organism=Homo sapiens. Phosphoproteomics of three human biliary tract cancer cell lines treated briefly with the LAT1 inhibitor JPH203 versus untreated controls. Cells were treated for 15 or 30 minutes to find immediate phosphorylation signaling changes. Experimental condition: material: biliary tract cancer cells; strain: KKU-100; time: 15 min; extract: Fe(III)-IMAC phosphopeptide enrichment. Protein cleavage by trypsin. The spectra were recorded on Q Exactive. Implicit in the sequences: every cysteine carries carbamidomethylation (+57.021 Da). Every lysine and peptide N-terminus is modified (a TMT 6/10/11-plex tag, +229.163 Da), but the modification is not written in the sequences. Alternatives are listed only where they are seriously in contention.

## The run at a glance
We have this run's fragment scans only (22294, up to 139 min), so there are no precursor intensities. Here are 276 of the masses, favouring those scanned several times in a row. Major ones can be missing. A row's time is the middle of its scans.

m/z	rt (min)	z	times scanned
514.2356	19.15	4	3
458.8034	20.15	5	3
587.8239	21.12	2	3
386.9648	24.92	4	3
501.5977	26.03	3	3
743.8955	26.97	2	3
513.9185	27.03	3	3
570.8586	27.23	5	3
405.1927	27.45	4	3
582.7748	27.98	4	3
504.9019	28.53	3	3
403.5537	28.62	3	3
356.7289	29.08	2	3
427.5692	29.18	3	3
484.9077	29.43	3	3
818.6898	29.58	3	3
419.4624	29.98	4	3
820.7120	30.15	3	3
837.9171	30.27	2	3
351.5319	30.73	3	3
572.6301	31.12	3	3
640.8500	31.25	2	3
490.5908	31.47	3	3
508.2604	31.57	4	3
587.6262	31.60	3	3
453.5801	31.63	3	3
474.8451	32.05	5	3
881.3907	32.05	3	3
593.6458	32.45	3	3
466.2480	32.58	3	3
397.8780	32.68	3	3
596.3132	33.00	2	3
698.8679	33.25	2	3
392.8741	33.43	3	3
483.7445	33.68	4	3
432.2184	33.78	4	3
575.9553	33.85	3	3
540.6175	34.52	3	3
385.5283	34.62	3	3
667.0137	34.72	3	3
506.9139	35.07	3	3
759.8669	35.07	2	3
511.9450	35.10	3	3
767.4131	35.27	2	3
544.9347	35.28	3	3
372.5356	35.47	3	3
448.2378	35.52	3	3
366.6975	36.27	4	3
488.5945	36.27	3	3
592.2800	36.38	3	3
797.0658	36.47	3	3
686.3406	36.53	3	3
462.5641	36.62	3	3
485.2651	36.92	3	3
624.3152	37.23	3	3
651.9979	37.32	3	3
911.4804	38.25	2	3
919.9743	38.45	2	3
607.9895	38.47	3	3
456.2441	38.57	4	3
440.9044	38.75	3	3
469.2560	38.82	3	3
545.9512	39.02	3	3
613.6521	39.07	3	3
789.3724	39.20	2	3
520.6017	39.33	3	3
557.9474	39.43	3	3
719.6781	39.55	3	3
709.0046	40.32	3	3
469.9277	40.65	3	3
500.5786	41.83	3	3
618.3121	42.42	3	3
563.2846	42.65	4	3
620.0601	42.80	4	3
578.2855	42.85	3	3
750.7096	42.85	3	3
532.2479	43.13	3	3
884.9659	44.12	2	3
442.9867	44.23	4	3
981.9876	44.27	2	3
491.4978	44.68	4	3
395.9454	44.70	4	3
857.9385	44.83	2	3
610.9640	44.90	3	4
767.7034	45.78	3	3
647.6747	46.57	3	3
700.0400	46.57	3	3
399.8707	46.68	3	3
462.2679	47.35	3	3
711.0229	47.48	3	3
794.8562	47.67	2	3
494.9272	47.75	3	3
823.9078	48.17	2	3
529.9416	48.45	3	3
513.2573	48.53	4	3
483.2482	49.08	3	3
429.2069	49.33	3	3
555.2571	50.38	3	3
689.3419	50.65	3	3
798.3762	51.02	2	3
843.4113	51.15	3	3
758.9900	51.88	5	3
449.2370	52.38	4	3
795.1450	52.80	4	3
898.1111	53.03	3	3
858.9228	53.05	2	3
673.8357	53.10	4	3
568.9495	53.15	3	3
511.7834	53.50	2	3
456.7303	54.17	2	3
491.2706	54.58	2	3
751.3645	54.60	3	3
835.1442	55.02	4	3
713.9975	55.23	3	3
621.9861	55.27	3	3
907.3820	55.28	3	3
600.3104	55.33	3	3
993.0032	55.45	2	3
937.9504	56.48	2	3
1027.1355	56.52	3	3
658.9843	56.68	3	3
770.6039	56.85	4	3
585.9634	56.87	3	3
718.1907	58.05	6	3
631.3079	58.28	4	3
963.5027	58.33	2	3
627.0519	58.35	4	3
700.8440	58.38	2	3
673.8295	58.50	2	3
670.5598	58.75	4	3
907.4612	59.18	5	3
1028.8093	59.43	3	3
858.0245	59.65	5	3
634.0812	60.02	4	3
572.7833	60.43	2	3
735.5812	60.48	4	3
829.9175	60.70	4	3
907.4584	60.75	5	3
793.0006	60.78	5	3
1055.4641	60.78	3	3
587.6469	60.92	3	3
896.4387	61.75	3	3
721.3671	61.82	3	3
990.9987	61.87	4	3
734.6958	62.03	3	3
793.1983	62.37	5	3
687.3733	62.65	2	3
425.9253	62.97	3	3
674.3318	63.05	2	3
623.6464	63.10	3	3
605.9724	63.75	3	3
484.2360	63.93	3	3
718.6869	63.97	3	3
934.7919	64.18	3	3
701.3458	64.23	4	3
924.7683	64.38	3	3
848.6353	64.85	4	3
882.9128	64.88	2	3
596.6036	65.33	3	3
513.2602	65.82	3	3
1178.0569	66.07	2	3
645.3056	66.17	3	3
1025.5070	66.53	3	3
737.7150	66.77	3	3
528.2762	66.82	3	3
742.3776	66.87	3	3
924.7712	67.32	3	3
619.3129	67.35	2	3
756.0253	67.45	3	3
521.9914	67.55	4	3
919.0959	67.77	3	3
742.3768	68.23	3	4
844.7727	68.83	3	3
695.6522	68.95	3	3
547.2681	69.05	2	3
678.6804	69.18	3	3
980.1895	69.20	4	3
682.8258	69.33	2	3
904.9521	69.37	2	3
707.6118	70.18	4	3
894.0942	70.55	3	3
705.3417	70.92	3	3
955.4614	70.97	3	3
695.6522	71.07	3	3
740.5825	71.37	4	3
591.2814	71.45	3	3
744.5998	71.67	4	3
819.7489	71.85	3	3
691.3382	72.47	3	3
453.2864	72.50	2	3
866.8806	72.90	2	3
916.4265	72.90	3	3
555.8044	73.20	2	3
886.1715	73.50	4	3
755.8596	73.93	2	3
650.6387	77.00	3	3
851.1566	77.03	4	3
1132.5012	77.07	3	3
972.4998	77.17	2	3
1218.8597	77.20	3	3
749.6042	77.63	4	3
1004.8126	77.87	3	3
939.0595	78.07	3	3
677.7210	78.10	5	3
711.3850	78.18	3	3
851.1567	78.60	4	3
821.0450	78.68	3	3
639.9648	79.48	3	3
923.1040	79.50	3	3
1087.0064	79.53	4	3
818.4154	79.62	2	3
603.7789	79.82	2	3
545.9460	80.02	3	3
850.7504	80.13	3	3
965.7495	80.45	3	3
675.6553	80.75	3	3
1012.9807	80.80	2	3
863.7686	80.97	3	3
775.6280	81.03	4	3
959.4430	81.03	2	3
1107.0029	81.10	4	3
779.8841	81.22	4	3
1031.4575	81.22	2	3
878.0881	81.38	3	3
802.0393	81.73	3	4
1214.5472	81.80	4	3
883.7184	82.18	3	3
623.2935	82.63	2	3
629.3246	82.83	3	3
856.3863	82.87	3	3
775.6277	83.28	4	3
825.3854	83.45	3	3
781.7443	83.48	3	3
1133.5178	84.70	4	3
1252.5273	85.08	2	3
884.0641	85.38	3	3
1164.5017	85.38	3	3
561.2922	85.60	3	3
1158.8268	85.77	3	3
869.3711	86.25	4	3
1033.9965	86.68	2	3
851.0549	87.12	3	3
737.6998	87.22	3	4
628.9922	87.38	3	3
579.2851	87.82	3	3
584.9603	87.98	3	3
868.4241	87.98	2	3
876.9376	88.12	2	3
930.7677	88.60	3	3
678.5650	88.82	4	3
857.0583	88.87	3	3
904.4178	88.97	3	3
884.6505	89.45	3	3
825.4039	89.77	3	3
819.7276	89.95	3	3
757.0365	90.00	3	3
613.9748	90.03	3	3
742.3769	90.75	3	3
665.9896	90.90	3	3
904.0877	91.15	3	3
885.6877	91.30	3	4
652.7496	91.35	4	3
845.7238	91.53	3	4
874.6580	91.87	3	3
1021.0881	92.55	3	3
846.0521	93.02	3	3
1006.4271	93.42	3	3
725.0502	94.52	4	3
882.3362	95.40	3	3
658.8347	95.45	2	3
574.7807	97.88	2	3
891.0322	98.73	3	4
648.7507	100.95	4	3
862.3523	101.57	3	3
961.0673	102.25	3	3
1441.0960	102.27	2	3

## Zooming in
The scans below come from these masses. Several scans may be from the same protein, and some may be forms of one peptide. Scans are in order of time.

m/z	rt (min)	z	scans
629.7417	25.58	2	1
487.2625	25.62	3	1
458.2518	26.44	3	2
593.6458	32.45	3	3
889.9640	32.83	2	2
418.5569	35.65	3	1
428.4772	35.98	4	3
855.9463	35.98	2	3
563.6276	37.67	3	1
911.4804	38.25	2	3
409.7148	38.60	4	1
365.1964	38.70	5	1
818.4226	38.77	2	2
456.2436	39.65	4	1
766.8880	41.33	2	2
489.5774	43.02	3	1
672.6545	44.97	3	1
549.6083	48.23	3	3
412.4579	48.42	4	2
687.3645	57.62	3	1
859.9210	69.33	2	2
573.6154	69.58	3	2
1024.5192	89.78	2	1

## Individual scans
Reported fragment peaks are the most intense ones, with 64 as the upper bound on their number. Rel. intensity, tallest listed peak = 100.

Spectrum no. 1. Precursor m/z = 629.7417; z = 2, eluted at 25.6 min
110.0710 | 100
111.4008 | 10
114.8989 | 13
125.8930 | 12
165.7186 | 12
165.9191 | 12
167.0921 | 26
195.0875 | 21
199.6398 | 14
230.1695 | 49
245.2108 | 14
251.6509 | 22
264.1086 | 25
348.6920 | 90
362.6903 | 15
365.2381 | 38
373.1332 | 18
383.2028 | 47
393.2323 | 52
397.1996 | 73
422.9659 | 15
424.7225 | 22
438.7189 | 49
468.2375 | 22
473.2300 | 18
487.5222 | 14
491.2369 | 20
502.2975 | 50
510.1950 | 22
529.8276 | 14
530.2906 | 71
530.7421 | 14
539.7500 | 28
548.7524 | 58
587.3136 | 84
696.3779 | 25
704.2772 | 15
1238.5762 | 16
Fragment ions: 587.3136 (b3-H2O+); 393.2323 (b1+); 230.1695 (intact tag); 365.2381 (a1+)
Ranking: {"YPDMS(ph)T(ph)R": "60%"}
Protein: Pituitary homeobox 2 (PITX2, Q99697) (or a close relative), if the peptide is right

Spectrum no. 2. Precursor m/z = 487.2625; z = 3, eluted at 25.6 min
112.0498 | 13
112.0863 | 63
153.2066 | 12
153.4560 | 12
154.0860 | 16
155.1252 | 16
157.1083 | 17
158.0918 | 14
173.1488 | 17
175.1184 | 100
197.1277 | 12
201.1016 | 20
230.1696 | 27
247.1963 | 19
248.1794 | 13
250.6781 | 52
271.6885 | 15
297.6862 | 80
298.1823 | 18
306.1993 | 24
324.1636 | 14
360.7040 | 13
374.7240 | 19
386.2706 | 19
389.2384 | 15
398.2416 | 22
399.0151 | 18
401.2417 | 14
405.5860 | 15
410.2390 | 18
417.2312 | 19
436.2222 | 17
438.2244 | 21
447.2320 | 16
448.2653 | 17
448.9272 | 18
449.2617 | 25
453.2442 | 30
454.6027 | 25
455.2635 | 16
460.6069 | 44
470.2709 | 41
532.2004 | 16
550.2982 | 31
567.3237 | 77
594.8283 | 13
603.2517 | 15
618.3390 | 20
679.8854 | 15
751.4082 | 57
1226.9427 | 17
Fragment ions: 175.1184 (y1+); 567.3237 (y5+); 112.0863 (Imm-R-NH3); 751.4082 (y7+); 470.2709 (y4+); 550.2982 (y5-NH3+); 453.2442 (y4-NH3+); 230.1696 (intact tag); 454.6027 (p-H3PO4+++); 306.1993 (b3-H3PO4++); 398.2416 (b5-H3PO4++); 438.2244 (b5-H2O++); 386.2706 (b1+); 157.1083 (y1-H2O+); 447.2320 (b5++); 271.6885 (b2++); 158.0918 (y1-NH3+)
Ranking: {"RRS(ph)PSPPPTR": "98%"}
Protein: Serine/arginine repetitive matrix protein 1 (SRRM1, Q8IYB3)

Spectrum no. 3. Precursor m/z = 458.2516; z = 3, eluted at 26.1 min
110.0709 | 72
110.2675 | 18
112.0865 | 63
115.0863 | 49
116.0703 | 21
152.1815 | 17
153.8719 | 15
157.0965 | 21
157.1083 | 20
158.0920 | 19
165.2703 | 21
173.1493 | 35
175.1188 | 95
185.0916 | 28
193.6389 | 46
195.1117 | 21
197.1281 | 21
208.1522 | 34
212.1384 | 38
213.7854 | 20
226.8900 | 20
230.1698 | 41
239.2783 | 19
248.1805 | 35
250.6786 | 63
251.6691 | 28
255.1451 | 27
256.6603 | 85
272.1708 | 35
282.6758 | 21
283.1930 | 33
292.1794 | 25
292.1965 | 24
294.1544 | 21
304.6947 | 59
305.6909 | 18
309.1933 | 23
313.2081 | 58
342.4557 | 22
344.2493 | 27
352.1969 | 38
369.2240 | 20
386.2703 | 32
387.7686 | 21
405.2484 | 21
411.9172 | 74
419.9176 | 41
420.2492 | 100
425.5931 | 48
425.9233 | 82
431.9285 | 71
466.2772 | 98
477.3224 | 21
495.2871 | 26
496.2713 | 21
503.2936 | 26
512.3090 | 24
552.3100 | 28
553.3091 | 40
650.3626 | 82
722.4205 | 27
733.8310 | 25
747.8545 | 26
Fragment ions: 466.2772 (y4+); 175.1188 (y1+); 650.3626 (y6+); 112.0865 (Imm-R-NH3); 313.2081 (b3-H3PO4++); 425.5931 (p-H3PO4+++); 193.6389 (b1++); 230.1698 (intact tag); 553.3091 (y5+); 352.1969 (y3-NH3+); 272.1708 (y2+); 386.2703 (b1+); 255.1451 (y2-NH3+); 405.2484 (b5-H3PO4++); 369.2240 (y3+); 157.1083 (y1-H2O+); 158.0920 (y1-NH3+)
Ranking: {"RRT(ph)PSPPPR": "99%"}
Protein: Serine/arginine repetitive matrix protein 1 (SRRM1, Q8IYB3)

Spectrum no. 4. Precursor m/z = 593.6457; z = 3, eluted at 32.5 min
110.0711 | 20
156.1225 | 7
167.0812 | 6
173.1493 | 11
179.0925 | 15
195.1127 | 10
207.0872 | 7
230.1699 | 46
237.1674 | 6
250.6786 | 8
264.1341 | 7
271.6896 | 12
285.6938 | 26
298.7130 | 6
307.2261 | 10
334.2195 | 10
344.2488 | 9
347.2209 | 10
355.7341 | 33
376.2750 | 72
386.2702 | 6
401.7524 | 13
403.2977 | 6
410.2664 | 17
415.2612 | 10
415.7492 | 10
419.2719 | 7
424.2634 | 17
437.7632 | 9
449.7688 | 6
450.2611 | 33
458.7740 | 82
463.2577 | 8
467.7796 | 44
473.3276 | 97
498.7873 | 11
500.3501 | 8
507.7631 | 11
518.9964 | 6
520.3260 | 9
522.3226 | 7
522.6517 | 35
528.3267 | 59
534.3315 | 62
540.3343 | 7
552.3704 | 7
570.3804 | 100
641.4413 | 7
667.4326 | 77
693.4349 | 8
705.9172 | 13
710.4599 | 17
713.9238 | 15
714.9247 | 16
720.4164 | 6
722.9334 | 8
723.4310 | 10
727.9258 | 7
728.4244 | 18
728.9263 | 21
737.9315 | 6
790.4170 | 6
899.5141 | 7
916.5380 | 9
Fragment ions: 570.3804 (y3+); 473.3276 (y2+); 667.4326 (y4+); 376.2750 (y1+); 230.1699 (intact tag); 355.7341 (b4-H3PO4++); 285.6938 (y3++); 110.0711 (Imm-H); 424.2634 (b5-H3PO4++); 710.4599 (b4-H3PO4+); 271.6896 (b2++); 507.7631 (b6-H3PO4++); 195.1127 (internal PP); 334.2195 (y4++); 552.3704 (y3-H2O+); 641.4413 (b3+); 386.2702 (b1+); 237.1674 (y2++)
Ranking: {"RRVS(ph)HS(ph)PPPK": "99%"}
Protein: Serine/arginine repetitive matrix protein 1 (SRRM1, Q8IYB3)

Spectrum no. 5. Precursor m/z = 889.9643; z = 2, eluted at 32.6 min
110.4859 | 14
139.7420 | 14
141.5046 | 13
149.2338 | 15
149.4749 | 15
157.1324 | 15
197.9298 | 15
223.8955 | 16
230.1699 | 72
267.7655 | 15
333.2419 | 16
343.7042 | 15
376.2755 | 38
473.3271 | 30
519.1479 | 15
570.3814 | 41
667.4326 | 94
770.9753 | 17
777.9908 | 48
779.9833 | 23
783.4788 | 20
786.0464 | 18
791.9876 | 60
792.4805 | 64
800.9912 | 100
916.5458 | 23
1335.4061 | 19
The same neutral mass as scan 4, in a different charge state and at about the same time. The peaks in common include that scan's y1+, y2+, y3+ and y4+.
Fragment ions: 667.4326 (y4+); 230.1699 (intact tag); 570.3814 (y3+); 376.2755 (y1+); 473.3271 (y2+)
Ranking: {"RRVS(ph)HS(ph)PPPK": "90%"}
Protein: Serine/arginine repetitive matrix protein 1 (SRRM1, Q8IYB3)

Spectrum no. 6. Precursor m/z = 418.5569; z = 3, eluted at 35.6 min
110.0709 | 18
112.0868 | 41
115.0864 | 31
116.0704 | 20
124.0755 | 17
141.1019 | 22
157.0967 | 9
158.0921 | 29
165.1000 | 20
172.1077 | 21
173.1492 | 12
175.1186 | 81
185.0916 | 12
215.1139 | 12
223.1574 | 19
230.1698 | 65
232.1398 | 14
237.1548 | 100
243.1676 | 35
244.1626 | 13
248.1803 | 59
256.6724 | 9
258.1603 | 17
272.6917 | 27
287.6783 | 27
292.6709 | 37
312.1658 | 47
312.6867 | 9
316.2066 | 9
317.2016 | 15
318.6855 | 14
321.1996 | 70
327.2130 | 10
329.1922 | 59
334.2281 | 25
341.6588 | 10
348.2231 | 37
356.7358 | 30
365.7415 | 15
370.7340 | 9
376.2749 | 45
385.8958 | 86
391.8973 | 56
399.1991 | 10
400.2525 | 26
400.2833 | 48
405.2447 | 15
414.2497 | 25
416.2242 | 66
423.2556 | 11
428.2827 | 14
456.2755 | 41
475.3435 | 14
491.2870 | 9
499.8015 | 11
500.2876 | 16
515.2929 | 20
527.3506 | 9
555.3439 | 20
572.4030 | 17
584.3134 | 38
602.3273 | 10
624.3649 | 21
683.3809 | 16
Fragment ions: 237.1548 (b2++); 385.8958 (p-H3PO4+++); 175.1186 (y1+); 321.1996 (b4-H3PO4++); 416.2242 (y4+); 230.1698 (intact tag); 329.1922 (y3+); 312.1658 (y3-NH3+); 456.2755 (b2-NH3+); 112.0868 (Imm-R-NH3); 584.3134 (y6-H3PO4+); 158.0921 (y1-NH3+); 414.2497 (b6-H3PO4++); 515.2929 (y5+); 555.3439 (b3-NH3+); 165.1000 (y3++); 683.3809 (y7-H3PO4+); 317.2016 (b1+); 232.1398 (y2+); 215.1139 (y2-NH3+); 185.0916 (internal SP); 399.1991 (y4-NH3+); 491.2870 (b8-H3PO4++); 370.7340 (b5-H3PO4++); 157.0967 (internal SP-CO)
Ranking: {"SRVS(ph)VSPGR": "99%"}
Protein: Serine/arginine repetitive matrix protein 1 (SRRM1, Q8IYB3)

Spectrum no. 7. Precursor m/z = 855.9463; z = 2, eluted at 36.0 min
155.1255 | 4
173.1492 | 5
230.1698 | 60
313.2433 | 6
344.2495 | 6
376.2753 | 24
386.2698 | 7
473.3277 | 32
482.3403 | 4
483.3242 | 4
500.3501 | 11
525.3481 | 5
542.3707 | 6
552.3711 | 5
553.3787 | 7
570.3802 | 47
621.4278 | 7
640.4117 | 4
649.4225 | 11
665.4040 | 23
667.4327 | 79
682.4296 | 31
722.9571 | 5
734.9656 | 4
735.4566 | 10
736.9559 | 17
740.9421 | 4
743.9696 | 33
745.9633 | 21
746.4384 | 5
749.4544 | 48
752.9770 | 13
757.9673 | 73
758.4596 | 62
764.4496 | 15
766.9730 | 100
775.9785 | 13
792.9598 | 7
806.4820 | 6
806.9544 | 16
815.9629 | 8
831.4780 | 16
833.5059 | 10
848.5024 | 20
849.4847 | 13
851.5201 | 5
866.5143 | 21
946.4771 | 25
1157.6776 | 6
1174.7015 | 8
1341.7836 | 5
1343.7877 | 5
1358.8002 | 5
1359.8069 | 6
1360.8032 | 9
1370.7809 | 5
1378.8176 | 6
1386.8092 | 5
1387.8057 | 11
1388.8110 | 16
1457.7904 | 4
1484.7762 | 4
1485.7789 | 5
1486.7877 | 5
Fragment ions: 667.4327 (y4+); 230.1698 (intact tag); 570.3802 (y3+); 473.3277 (y2+); 682.4296 (b4-H3PO4+); 946.4771 (b6-H3PO4+); 376.2753 (y1+); 806.9544 (p-H3PO4++); 649.4225 (y4-H2O+); 833.5059 (y6-H3PO4+); 386.2698 (b1+); 542.3707 (b2+); 552.3711 (y3-H2O+); 525.3481 (b2-NH3+)
Ranking: {"RRAS(ph)PS(ph)PPPK": "99%"}
Protein: Serine/arginine repetitive matrix protein 1 (SRRM1, Q8IYB3)

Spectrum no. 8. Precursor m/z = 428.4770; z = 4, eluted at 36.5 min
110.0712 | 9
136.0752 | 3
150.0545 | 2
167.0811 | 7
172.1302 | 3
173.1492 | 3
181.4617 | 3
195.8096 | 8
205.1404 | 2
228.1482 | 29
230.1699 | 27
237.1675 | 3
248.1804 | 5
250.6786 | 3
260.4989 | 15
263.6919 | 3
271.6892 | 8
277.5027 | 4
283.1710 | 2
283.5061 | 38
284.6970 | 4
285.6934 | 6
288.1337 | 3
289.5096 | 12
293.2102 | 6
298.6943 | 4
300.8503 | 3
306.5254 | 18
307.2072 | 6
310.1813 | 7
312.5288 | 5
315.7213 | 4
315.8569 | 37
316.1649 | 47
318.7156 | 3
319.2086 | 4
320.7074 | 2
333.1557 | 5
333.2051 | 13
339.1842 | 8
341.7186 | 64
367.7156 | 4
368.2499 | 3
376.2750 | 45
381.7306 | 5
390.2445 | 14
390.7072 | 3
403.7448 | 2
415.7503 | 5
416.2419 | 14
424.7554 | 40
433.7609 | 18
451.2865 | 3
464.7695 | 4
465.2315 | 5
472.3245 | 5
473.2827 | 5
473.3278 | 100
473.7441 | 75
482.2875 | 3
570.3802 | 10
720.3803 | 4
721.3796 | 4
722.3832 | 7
The same neutral mass as scan 7, at another charge. The peaks in common include scan 7's y1+, y2+ and y3+.
Fragment ions: 473.3278 (y2+); 473.7441 (b6-H3PO4++); 341.7186 (b4-H3PO4++); 376.2750 (y1+); 230.1699 (intact tag); 390.2445 (b5-H3PO4++); 570.3802 (y3+); 271.6892 (b2++); 307.2072 (b3++); 285.6934 (y3++); 298.6943 (b3-NH3++); 390.7072 (b4++); 237.1675 (y2++); 181.4617 (b2+++); 205.1404 (b3+++)
Ranking: {"RRAS(ph)PS(ph)PPPK": "99%"}
Protein: Serine/arginine repetitive matrix protein 1 (SRRM1, Q8IYB3)

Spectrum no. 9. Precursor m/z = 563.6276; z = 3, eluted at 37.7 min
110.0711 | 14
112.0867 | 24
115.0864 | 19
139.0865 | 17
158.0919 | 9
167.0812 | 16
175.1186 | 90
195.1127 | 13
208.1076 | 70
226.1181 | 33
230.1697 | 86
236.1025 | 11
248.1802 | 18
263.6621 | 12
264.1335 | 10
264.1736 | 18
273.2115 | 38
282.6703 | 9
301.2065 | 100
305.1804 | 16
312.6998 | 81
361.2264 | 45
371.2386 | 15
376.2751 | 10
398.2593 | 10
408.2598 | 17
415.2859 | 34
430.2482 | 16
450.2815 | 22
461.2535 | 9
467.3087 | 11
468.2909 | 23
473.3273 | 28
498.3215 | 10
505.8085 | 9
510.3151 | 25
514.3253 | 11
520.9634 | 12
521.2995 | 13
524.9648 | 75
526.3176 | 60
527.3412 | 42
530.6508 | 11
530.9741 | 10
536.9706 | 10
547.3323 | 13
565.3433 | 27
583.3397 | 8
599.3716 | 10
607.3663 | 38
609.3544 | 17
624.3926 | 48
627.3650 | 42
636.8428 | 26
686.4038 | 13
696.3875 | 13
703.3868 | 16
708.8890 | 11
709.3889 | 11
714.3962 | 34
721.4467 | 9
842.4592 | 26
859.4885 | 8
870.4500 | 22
Fragment ions: 301.2065 (b1+); 175.1186 (y1+); 230.1697 (intact tag); 312.6998 (y5++); 526.3176 (b3+); 624.3926 (y5+); 361.2264 (y6++); 627.3650 (b4+); 527.3412 (y4+); 607.3663 (y5-NH3+); 273.2115 (a1+); 714.3962 (b5+); 226.1181 (internal PQ); 510.3151 (y4-NH3+); 112.0867 (Imm-R-NH3); 450.2815 (internal PPVR); 870.4500 (b7-H3PO4+); 264.1736 (y4++); 609.3544 (b4-H2O+); 547.3323 (internal PPPVR); 686.4038 (a5+); 696.3875 (b5-H2O+); 195.1127 (internal PP); 709.3889 (b12-H3PO4++ M+1); 708.8890 (b12-H3PO4++); 498.3215 (a3+); 599.3716 (a4+); 398.2593 (b2+); 158.0919 (y1-NH3+); 721.4467 (y6+)
Ranking: {"APQTSSS(ph)PPPVRR": "85%", "APQTSS(ph)SPPPVRR": "10%"}
Localization is not certain.
Protein: Serine/arginine repetitive matrix protein 1 (SRRM1, Q8IYB3)

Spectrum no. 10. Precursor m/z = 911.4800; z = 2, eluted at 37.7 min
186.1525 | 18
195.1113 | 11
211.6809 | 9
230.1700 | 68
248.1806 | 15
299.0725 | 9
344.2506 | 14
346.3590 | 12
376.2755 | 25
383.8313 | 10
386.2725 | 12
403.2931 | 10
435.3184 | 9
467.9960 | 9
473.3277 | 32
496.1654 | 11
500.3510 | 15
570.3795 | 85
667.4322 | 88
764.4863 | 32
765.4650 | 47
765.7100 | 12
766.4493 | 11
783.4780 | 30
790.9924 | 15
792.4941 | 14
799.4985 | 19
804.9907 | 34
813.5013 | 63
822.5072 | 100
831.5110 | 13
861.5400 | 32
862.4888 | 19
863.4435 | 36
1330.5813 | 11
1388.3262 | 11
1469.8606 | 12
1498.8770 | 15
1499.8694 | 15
Fragment ions: 667.4322 (y4+); 570.3795 (y3+); 230.1700 (intact tag); 863.4435 (b5-H3PO4+); 473.3277 (y2+); 764.4863 (y5+); 861.5400 (y6+); 376.2755 (y1+); 862.4888 (p-H3PO4++); 386.2725 (b1+)
Ranking: {"RRT(ph)AS(ph)PPPPPK": "99%"}
Protein: Serine/arginine repetitive matrix protein 1 (SRRM1, Q8IYB3)

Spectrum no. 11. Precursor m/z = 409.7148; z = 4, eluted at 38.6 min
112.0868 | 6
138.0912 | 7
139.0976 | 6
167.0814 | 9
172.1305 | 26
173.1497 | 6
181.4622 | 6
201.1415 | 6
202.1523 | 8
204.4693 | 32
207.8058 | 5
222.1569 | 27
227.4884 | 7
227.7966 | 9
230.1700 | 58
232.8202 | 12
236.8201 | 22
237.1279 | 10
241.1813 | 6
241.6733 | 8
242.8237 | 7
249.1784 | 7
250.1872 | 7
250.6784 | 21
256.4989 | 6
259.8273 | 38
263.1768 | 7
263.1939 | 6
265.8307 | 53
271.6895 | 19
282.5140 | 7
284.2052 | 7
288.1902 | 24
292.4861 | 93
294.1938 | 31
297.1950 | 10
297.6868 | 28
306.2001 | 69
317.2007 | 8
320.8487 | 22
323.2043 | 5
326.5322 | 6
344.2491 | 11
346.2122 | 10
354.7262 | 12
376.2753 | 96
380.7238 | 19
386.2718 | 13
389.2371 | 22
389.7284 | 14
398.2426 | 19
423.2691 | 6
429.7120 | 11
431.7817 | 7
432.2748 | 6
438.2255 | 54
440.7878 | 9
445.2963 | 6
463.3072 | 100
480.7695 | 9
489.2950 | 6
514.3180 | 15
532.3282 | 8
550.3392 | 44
Fragment ions: 463.3072 (y2+); 376.2753 (y1+); 306.2001 (b3-H3PO4++); 230.1700 (intact tag); 438.2255 (b5-H3PO4++); 550.3392 (y3+); 271.6895 (b2++); 386.2718 (b1+); 354.7262 (b4-H3PO4++); 237.1279 (b3+++); 532.3282 (y3-H2O+); 263.1768 (b2-NH3++); 181.4622 (b2+++); 112.0868 (Imm-R-NH3); 445.2963 (y2-H2O+)
Ranking: {"RRS(ph)PS(ph)LSSK": "95%"}
Protein: Serine/arginine repetitive matrix protein 1 (SRRM1, Q8IYB3)

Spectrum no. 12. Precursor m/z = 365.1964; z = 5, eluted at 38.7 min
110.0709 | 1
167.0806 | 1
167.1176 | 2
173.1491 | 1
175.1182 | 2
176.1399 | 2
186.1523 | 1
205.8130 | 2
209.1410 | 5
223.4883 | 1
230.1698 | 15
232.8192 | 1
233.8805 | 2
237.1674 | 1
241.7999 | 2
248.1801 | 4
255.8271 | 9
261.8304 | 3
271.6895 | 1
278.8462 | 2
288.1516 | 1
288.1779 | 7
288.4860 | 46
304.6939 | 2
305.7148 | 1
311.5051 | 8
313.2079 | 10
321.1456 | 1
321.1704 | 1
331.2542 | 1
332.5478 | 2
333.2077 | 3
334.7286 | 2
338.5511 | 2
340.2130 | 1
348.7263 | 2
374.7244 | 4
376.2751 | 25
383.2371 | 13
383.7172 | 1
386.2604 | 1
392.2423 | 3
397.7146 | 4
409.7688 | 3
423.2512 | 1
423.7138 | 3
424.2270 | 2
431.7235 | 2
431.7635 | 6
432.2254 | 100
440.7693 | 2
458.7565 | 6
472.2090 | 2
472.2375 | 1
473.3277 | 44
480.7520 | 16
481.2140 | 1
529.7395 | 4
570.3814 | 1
Same neutral mass as scan 10, in a different charge state. Recurring here: that scan's y1+, y2+ and y3+.
Fragment ions: 432.2254 (b5-H3PO4++); 473.3277 (y2+); 376.2751 (y1+); 480.7520 (b6-H3PO4++); 230.1698 (intact tag); 313.2079 (b3-H3PO4++); 529.7395 (b6++); 397.7146 (b4++); 241.7999 (b3+++); 348.7263 (b4-H3PO4++); 472.2090 (b5-H2O++); 271.6895 (b2++); 481.2140 (b5++); 321.1456 (b5+++); 237.1674 (y2++); 570.3814 (y3+)
Ranking: {"RRT(ph)AS(ph)PPPPPK": "99%"}
Protein: Serine/arginine repetitive matrix protein 1 (SRRM1, Q8IYB3)

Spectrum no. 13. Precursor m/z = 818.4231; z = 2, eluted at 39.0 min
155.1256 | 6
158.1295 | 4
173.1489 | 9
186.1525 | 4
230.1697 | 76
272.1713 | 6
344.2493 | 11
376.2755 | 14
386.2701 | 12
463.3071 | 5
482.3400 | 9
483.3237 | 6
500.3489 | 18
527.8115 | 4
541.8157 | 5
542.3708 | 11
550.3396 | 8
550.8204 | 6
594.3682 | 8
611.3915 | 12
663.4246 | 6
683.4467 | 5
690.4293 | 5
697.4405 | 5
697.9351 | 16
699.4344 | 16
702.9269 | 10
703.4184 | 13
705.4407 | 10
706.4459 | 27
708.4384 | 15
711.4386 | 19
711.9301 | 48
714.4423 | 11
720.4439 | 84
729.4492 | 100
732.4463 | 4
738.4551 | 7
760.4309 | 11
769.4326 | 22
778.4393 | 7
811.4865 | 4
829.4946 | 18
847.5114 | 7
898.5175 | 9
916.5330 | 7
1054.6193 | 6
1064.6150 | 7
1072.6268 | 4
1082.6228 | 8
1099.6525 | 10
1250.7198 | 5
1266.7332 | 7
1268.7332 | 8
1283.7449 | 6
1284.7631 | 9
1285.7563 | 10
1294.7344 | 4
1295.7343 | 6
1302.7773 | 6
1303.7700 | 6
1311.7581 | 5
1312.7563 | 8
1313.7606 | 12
The same neutral mass as scan 11, at another charge and at about the same time. Shared peaks include that scan's b1+, y1+, y2+ and y3+.
Fragment ions: 230.1697 (intact tag); 769.4326 (p-H3PO4++); 829.4946 (y6-H3PO4+); 376.2755 (y1+); 386.2701 (b1+); 611.3915 (b3-H3PO4+); 542.3708 (b2+); 550.3396 (y3+); 663.4246 (y4+); 463.3071 (y2+); 732.4463 (y5-H3PO4+)
Ranking: {"RRS(ph)PS(ph)LSSK": "98%"}
Protein: Serine/arginine repetitive matrix protein 1 (SRRM1, Q8IYB3)

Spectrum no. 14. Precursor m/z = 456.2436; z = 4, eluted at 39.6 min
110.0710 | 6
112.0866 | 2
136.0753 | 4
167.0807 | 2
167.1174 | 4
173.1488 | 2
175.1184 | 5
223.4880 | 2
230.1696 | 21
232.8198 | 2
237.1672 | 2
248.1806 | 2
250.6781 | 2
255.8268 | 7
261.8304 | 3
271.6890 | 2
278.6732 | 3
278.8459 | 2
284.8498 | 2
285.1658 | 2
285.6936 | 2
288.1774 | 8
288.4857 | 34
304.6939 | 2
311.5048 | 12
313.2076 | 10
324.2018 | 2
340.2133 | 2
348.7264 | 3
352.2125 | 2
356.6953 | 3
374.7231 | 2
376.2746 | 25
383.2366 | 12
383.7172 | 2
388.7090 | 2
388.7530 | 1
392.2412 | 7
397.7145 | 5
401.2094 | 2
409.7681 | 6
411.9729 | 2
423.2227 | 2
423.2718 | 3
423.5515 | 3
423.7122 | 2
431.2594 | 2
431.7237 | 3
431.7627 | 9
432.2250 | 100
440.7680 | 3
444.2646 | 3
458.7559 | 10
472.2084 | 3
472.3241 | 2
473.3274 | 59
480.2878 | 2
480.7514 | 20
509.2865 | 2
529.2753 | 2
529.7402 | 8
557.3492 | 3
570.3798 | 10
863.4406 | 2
Same neutral mass as scan 10, in a different charge state, but 2 min later. Recurring here: that scan's y1+, y2+ and y3+.
Fragment ions: 432.2250 (b5-H3PO4++); 473.3274 (y2+); 376.2746 (y1+); 230.1696 (intact tag); 480.7514 (b6-H3PO4++); 570.3798 (y3+); 313.2076 (b3-H3PO4++); 529.7402 (b6++); 397.7145 (b4++); 348.7264 (b4-H3PO4++); 472.2084 (b5-H2O++); 285.6936 (y3++); 271.6890 (b2++); 237.1672 (y2++); 529.2753 (b7-H3PO4++); 112.0866 (Imm-R-NH3); 863.4406 (b5-H3PO4+); 388.7090 (b4-H2O++)
Ranking: {"RRT(ph)AS(ph)PPPPPK": "99%"}
Protein: Serine/arginine repetitive matrix protein 1 (SRRM1, Q8IYB3)

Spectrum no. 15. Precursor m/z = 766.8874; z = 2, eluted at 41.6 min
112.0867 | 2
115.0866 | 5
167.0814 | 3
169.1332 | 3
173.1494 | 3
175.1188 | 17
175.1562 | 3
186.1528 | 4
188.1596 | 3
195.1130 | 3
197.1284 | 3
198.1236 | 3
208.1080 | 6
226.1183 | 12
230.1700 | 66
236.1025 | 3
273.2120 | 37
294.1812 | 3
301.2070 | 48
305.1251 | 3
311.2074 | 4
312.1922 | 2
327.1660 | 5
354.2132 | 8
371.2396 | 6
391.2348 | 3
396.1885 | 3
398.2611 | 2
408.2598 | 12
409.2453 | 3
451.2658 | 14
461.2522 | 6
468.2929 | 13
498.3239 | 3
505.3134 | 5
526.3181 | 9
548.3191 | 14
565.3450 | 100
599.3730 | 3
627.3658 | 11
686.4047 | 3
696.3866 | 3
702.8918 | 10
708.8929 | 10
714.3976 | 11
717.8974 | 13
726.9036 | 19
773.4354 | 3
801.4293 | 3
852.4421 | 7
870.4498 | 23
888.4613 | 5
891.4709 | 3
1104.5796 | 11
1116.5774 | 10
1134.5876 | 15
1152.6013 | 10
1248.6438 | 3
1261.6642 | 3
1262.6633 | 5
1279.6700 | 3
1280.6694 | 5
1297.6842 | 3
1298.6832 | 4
Compared with scan 9, the neutral mass is about 156.10 Da lighter. The peaks in common include scan 9's b1+, b2+, b3+, b4+, b5+ and y1+. Moved by the same mass: that scan's y4+ to 371.2396 (y3+ here), y5+ to 468.2929 (y4+ here), y6+ to 565.3450 (y5+ here).
Fragment ions: 565.3450 (y5+); 230.1700 (intact tag); 301.2070 (b1+); 273.2120 (a1+); 870.4498 (b7-H3PO4+); 175.1188 (y1+); 1134.5876 (y11-H3PO4+); 451.2658 (y4-NH3+); 548.3191 (y5-NH3+); 717.8974 (p-H3PO4++); 468.2929 (y4+); 226.1183 (internal PQ); 627.3658 (b4+); 714.3976 (b5+); 526.3181 (b3+); 354.2132 (y3-NH3+); 371.2396 (y3+); 327.1660 (internal PQT); 696.3866 (b5-H2O+); 195.1130 (internal PP); 686.4047 (a5+); 801.4293 (b6+); 498.3239 (a3+); 169.1332 (internal PV-CO); 599.3730 (a4+); 198.1236 (internal PQ-CO); 197.1284 (internal PV); 773.4354 (a6+); 391.2348 (internal PPPV); 294.1812 (internal PPV); 398.2611 (b2+); 112.0867 (Imm-R-NH3)
Ranking: {"APQTSSS(ph)PPPVR": "98%"}
Protein: Serine/arginine repetitive matrix protein 1 (SRRM1, Q8IYB3)

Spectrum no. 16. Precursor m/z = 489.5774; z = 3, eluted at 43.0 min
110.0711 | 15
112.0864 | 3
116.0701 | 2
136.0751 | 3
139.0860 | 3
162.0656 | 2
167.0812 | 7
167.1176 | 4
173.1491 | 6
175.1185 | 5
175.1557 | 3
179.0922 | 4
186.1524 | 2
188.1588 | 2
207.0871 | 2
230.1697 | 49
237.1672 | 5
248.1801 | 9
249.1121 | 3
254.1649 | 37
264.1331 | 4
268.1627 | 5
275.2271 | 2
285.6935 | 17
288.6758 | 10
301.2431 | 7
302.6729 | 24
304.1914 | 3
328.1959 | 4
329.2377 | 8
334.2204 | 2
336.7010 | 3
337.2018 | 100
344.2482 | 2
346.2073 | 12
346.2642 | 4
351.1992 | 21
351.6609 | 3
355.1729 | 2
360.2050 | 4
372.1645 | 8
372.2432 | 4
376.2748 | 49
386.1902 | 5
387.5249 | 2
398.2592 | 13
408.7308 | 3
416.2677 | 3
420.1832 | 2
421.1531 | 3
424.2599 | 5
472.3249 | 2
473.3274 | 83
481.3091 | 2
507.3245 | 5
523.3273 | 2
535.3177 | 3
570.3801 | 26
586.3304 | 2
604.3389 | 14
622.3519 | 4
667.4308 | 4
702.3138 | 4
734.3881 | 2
Against scan 5, the neutral mass is about 312.20 Da lighter. The peaks in common include that scan's y1+, y2+, y3+ and y4+.
Fragment ions: 473.3274 (y2+); 230.1697 (intact tag); 376.2748 (y1+); 570.3801 (y3+); 285.6935 (y3++); 110.0711 (Imm-H); 398.2592 (b2-H3PO4+); 329.2377 (b1+); 301.2431 (a1+); 237.1672 (y2++); 268.1627 (b3-H3PO4++); 702.3138 (b4-H3PO4+); 667.4308 (y4+); 535.3177 (b3-H3PO4+); 351.6609 (b4-H3PO4++); 334.2204 (y4++)
Ranking: {"VS(ph)HS(ph)PPPK": "99%"}
Protein: Serine/arginine repetitive matrix protein 1 (SRRM1, Q8IYB3)

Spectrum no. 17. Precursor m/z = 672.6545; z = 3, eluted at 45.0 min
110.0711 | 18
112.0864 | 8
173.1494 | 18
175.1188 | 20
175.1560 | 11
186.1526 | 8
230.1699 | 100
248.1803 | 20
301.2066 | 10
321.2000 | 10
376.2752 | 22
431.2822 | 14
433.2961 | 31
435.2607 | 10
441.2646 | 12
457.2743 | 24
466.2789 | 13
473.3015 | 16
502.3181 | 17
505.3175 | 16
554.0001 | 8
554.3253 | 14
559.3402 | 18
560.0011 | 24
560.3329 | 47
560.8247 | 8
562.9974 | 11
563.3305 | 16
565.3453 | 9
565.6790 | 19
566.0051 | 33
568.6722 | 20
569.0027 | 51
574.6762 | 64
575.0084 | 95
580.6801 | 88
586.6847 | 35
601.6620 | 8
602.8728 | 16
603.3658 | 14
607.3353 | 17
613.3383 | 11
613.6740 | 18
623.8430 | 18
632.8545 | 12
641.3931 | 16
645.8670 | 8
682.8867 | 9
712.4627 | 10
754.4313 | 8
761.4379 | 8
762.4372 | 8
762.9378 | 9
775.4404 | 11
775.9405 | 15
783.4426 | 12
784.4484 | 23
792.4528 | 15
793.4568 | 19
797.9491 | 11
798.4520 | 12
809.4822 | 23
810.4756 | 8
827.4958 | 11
Fragment ions: 230.1699 (intact tag); 433.2961 (y2+); 457.2743 (y7-H3PO4++); 376.2752 (y1+); 502.3181 (y3-H3PO4+); 641.3931 (b4-H3PO4+); 473.3015 (b2+); 603.3658 (y4-H3PO4+); 321.2000 (b4-H3PO4++); 112.0864 (Imm-R-NH3)
Ranking: {"SRVS(ph)VS(ph)PGRTS(ph)GK": "45%", "SRVS(ph)VSPGRT(ph)S(ph)GK": "15%", "SRVS(ph)VS(ph)PGRT(ph)SGK": "15%", "S(ph)RVSVS(ph)PGRTS(ph)GK": "5%"}
Localization is not certain.
Protein: Serine/arginine repetitive matrix protein 1 (SRRM1, Q8IYB3), if the peptide is right

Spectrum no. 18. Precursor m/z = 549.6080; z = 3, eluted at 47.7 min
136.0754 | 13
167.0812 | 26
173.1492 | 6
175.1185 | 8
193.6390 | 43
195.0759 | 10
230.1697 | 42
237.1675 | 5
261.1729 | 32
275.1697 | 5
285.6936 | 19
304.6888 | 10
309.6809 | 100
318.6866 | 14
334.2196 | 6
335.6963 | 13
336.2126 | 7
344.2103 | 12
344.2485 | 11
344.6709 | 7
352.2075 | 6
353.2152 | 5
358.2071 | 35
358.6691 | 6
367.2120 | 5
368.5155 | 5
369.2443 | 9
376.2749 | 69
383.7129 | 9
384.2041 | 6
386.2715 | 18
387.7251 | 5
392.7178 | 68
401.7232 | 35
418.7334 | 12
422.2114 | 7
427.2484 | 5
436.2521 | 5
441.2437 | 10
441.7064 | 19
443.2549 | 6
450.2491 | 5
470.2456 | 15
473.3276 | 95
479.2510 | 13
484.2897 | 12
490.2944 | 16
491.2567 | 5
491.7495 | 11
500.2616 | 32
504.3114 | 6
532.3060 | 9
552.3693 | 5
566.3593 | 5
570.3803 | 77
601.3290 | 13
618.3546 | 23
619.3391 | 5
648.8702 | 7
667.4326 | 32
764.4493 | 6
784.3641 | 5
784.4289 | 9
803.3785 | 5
Fragment ions: 309.6809 (b3-H3PO4++); 473.3276 (y2+); 570.3803 (y3+); 376.2749 (y1+); 193.6390 (b1++); 230.1697 (intact tag); 358.2071 (b4-H3PO4++); 667.4326 (y4+); 618.3546 (b3-H3PO4+); 441.7064 (b5-H3PO4++); 285.6936 (y3++); 386.2715 (b1+); 136.0754 (Imm-Y); 532.3060 (b2-NH3+); 358.6691 (b3++); 334.2196 (y4++); 237.1675 (y2++); 552.3693 (y3-H2O+); 275.1697 (b2++)
Ranking: {"RYS(ph)PS(ph)PPPK": "99%"}
Protein: Serine/arginine repetitive matrix protein 1 (SRRM1, Q8IYB3)

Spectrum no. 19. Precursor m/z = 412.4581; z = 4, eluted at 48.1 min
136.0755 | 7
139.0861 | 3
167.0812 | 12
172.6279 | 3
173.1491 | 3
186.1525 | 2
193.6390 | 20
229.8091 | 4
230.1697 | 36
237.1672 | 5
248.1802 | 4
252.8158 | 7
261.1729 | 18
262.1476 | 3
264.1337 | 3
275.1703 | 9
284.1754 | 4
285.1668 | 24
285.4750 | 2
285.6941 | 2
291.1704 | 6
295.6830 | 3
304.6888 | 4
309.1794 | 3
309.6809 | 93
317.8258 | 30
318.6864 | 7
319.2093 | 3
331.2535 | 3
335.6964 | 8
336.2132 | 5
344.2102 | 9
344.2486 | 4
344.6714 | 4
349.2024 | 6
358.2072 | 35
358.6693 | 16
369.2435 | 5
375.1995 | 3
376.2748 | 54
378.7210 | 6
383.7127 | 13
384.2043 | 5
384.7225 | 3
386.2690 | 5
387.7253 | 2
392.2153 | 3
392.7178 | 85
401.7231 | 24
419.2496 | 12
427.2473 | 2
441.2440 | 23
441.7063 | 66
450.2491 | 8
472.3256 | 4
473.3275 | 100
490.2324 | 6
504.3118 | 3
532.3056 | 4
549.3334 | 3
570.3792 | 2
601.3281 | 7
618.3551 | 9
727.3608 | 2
The same neutral mass as scan 18, in a different charge state and at about the same time. The peaks in common include scan 18's b1++, b2++, b3++, y1+, y2+, y2++, y3+ and y3++.
Fragment ions: 473.3275 (y2+); 309.6809 (b3-H3PO4++); 441.7063 (b5-H3PO4++); 376.2748 (y1+); 230.1697 (intact tag); 358.2072 (b4-H3PO4++); 193.6390 (b1++); 358.6693 (b3++); 618.3551 (b3-H3PO4+); 275.1703 (b2++); 136.0755 (Imm-Y); 490.2324 (b6-H3PO4++); 237.1672 (y2++); 386.2690 (b1+); 532.3056 (b2-NH3+); 549.3334 (b2+); 570.3792 (y3+); 285.6941 (y3++)
Ranking: {"RYS(ph)PS(ph)PPPK": "99%"}
Protein: Serine/arginine repetitive matrix protein 1 (SRRM1, Q8IYB3)

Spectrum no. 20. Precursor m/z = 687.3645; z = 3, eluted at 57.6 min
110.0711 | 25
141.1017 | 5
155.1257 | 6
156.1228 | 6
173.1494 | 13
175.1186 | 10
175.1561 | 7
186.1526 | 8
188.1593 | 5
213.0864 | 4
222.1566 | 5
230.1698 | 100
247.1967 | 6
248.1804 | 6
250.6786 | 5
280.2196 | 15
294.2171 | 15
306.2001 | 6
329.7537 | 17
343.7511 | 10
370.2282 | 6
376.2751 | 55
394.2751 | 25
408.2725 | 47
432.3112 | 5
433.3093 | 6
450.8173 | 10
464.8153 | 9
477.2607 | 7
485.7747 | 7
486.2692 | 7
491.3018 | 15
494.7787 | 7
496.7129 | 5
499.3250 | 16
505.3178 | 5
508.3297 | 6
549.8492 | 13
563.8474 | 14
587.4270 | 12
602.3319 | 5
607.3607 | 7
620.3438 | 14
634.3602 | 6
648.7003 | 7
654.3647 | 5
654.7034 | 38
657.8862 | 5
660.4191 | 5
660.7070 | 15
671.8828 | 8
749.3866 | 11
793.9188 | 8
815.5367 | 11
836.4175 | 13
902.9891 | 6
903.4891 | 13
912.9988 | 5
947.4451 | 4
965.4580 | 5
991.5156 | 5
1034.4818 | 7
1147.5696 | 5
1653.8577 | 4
Fragment ions: 230.1698 (intact tag); 376.2751 (y1+); 408.2725 (b3++); 654.7034 (p-H3PO4+++); 499.3250 (b5-H3PO4++); 294.2171 (b1++); 491.3018 (y2+); 620.3438 (y3+); 563.8474 (b6-H3PO4++); 836.4175 (y5+); 587.4270 (b1+); 815.5367 (b3+); 749.3866 (y4+); 343.7511 (b2++); 464.8153 (b4++); 793.9188 (b10-H3PO4++); 671.8828 (b8-H3PO4++); 1034.4818 (y7-H3PO4+); 607.3607 (b7-H3PO4++); 1147.5696 (y8-H3PO4+); 965.4580 (y6+); 602.3319 (y3-H2O+); 947.4451 (y6-H2O+)
Ranking: {"KVELS(ph)ESEEDK": "99%"}
Protein: Serine/arginine repetitive matrix protein 1 (SRRM1, Q8IYB3)

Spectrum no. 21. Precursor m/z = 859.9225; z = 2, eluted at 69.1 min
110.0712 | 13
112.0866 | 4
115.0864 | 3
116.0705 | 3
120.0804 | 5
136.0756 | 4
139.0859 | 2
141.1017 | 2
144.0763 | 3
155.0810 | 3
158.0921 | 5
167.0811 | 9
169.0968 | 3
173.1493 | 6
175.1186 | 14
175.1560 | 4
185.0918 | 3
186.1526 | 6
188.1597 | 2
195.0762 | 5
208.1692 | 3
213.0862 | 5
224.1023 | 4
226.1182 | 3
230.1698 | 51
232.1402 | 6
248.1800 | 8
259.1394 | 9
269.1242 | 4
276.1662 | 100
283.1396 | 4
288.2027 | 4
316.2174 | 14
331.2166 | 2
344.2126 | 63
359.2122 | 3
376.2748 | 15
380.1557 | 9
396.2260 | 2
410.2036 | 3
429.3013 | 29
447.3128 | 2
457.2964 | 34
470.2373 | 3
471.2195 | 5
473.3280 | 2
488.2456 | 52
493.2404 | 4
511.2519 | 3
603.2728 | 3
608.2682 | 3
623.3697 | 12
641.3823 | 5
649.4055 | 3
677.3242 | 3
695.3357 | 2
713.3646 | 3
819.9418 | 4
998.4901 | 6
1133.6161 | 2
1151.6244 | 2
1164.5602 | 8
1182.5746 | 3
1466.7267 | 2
Fragment ions: 276.1662 (y2+); 344.2126 (b1+); 488.2456 (y4+); 230.1698 (intact tag); 457.2964 (b2+); 429.3013 (a2+); 175.1186 (y1+); 316.2174 (a1+); 623.3697 (b4-H3PO4+); 259.1394 (y2-NH3+); 1164.5602 (y11-H3PO4+); 998.4901 (y9+); 158.0921 (y1-NH3+); 471.2195 (y4-NH3+); 213.0862 (internal DP); 112.0866 (Imm-R-NH3); 283.1396 (internal PGQ); 470.2373 (y4-H2O+); 155.0810 (internal PG); 185.0918 (internal DP-CO); 511.2519 (internal PGQLD); 603.2728 (y5+); 396.2260 (internal PGQL); 1133.6161 (b9-H3PO4+)
Ranking: {"NIPS(ph)PGQLDPDTR": "99%"}
Protein: Chromodomain-helicase-DNA-binding protein 7 (CHD7, Q9P2D1)

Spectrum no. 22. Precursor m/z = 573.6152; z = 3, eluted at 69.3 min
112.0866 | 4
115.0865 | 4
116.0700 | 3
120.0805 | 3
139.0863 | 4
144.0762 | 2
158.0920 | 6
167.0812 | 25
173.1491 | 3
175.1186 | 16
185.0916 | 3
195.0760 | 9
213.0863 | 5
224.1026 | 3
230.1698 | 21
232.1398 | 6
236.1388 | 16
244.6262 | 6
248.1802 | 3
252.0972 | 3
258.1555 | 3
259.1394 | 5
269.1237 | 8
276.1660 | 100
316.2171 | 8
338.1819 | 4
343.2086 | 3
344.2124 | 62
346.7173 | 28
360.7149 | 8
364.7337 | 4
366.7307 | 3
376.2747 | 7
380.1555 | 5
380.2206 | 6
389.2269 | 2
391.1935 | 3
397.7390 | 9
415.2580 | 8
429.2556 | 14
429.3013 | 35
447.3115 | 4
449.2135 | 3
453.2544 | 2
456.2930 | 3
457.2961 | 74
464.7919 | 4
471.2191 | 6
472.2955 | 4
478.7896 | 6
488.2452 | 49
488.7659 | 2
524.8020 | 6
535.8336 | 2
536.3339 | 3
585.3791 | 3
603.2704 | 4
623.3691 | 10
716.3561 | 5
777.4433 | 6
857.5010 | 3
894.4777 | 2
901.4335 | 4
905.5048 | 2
The same neutral mass as scan 21, at another charge and at about the same time. Recurring here: scan 21's b1+, b2+, y1+, y2+, y4+ and y5+.
Fragment ions: 276.1660 (y2+); 457.2961 (b2+); 344.2124 (b1+); 488.2452 (y4+); 429.3013 (a2+); 230.1698 (intact tag); 175.1186 (y1+); 623.3691 (b4-H3PO4+); 316.2171 (a1+); 471.2191 (y4-NH3+); 158.0920 (y1-NH3+); 777.4433 (b6-H3PO4+); 244.6262 (y4++); 259.1394 (y2-NH3+); 213.0863 (internal DP); 716.3561 (y6+); 112.0866 (Imm-R-NH3); 603.2704 (y5+); 901.4335 (y8+); 185.0916 (internal DP-CO); 258.1555 (y2-H2O+); 536.3339 (b3-H2O+); 391.1935 (y3+); 905.5048 (b7-H3PO4+)
Ranking: {"NIPS(ph)PGQLDPDTR": "99%"}
Protein: Chromodomain-helicase-DNA-binding protein 7 (CHD7, Q9P2D1)

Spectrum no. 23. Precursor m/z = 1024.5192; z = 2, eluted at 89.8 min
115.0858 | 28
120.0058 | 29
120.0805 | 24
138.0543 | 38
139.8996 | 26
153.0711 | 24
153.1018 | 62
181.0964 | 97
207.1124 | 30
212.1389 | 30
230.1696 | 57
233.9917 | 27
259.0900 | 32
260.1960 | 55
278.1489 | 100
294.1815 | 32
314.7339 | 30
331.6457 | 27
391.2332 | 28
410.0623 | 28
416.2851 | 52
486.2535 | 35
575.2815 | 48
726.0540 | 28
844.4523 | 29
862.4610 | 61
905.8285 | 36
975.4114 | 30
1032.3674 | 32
Fragment ions: no ion series assigned
Ranking: no confident match

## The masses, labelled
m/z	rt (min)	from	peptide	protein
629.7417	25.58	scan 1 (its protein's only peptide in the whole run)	YPDMS(ph)T(ph)R (uncertain)	PITX2 (or a close relative), if the peptide is right (rests on one peptide)
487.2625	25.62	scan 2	RRS(ph)PSPPPTR	SRRM1
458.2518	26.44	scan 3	RRT(ph)PSPPPR	SRRM1
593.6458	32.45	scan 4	RRVS(ph)HS(ph)PPPK	SRRM1
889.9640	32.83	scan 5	RRVS(ph)HS(ph)PPPK	SRRM1
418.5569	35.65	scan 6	SRVS(ph)VSPGR	SRRM1
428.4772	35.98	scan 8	RRAS(ph)PS(ph)PPPK	SRRM1
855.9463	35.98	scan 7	RRAS(ph)PS(ph)PPPK	SRRM1
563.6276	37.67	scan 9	APQTSSS(ph)PPPVRR (site uncertain)	SRRM1
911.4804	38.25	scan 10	RRT(ph)AS(ph)PPPPPK	SRRM1
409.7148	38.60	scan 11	RRS(ph)PS(ph)LSSK	SRRM1
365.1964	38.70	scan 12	RRT(ph)AS(ph)PPPPPK	SRRM1
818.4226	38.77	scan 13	RRS(ph)PS(ph)LSSK	SRRM1
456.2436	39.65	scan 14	RRT(ph)AS(ph)PPPPPK	SRRM1
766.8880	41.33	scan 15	APQTSSS(ph)PPPVR	SRRM1
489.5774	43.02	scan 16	VS(ph)HS(ph)PPPK	SRRM1
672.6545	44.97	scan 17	SRVS(ph)VS(ph)PGRTS(ph)GK (only a guess)	SRRM1, if the peptide is right
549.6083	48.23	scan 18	RYS(ph)PS(ph)PPPK	SRRM1
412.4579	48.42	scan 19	RYS(ph)PS(ph)PPPK	SRRM1
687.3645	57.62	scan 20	KVELS(ph)ESEEDK	SRRM1
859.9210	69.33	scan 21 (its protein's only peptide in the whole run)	NIPS(ph)PGQLDPDTR	CHD7 (rests on one peptide)
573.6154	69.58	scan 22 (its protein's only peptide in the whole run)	NIPS(ph)PGQLDPDTR	CHD7 (rests on one peptide)
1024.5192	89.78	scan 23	no label	-

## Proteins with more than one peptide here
- Scans 2, 3, 4, 5, 6, 7, 8, 9, 10, 11, 12, 13, 14, 15, 16, 18, 19 and 20: 12 peptides of Serine/arginine repetitive matrix protein 1 (SRRM1, Q8IYB3). These scans cover residues 426-434, 459-469, 547-556, 579-587, 603-642, 651-659 and 690-702 of its 904 residues. Scan 17 may belong here too.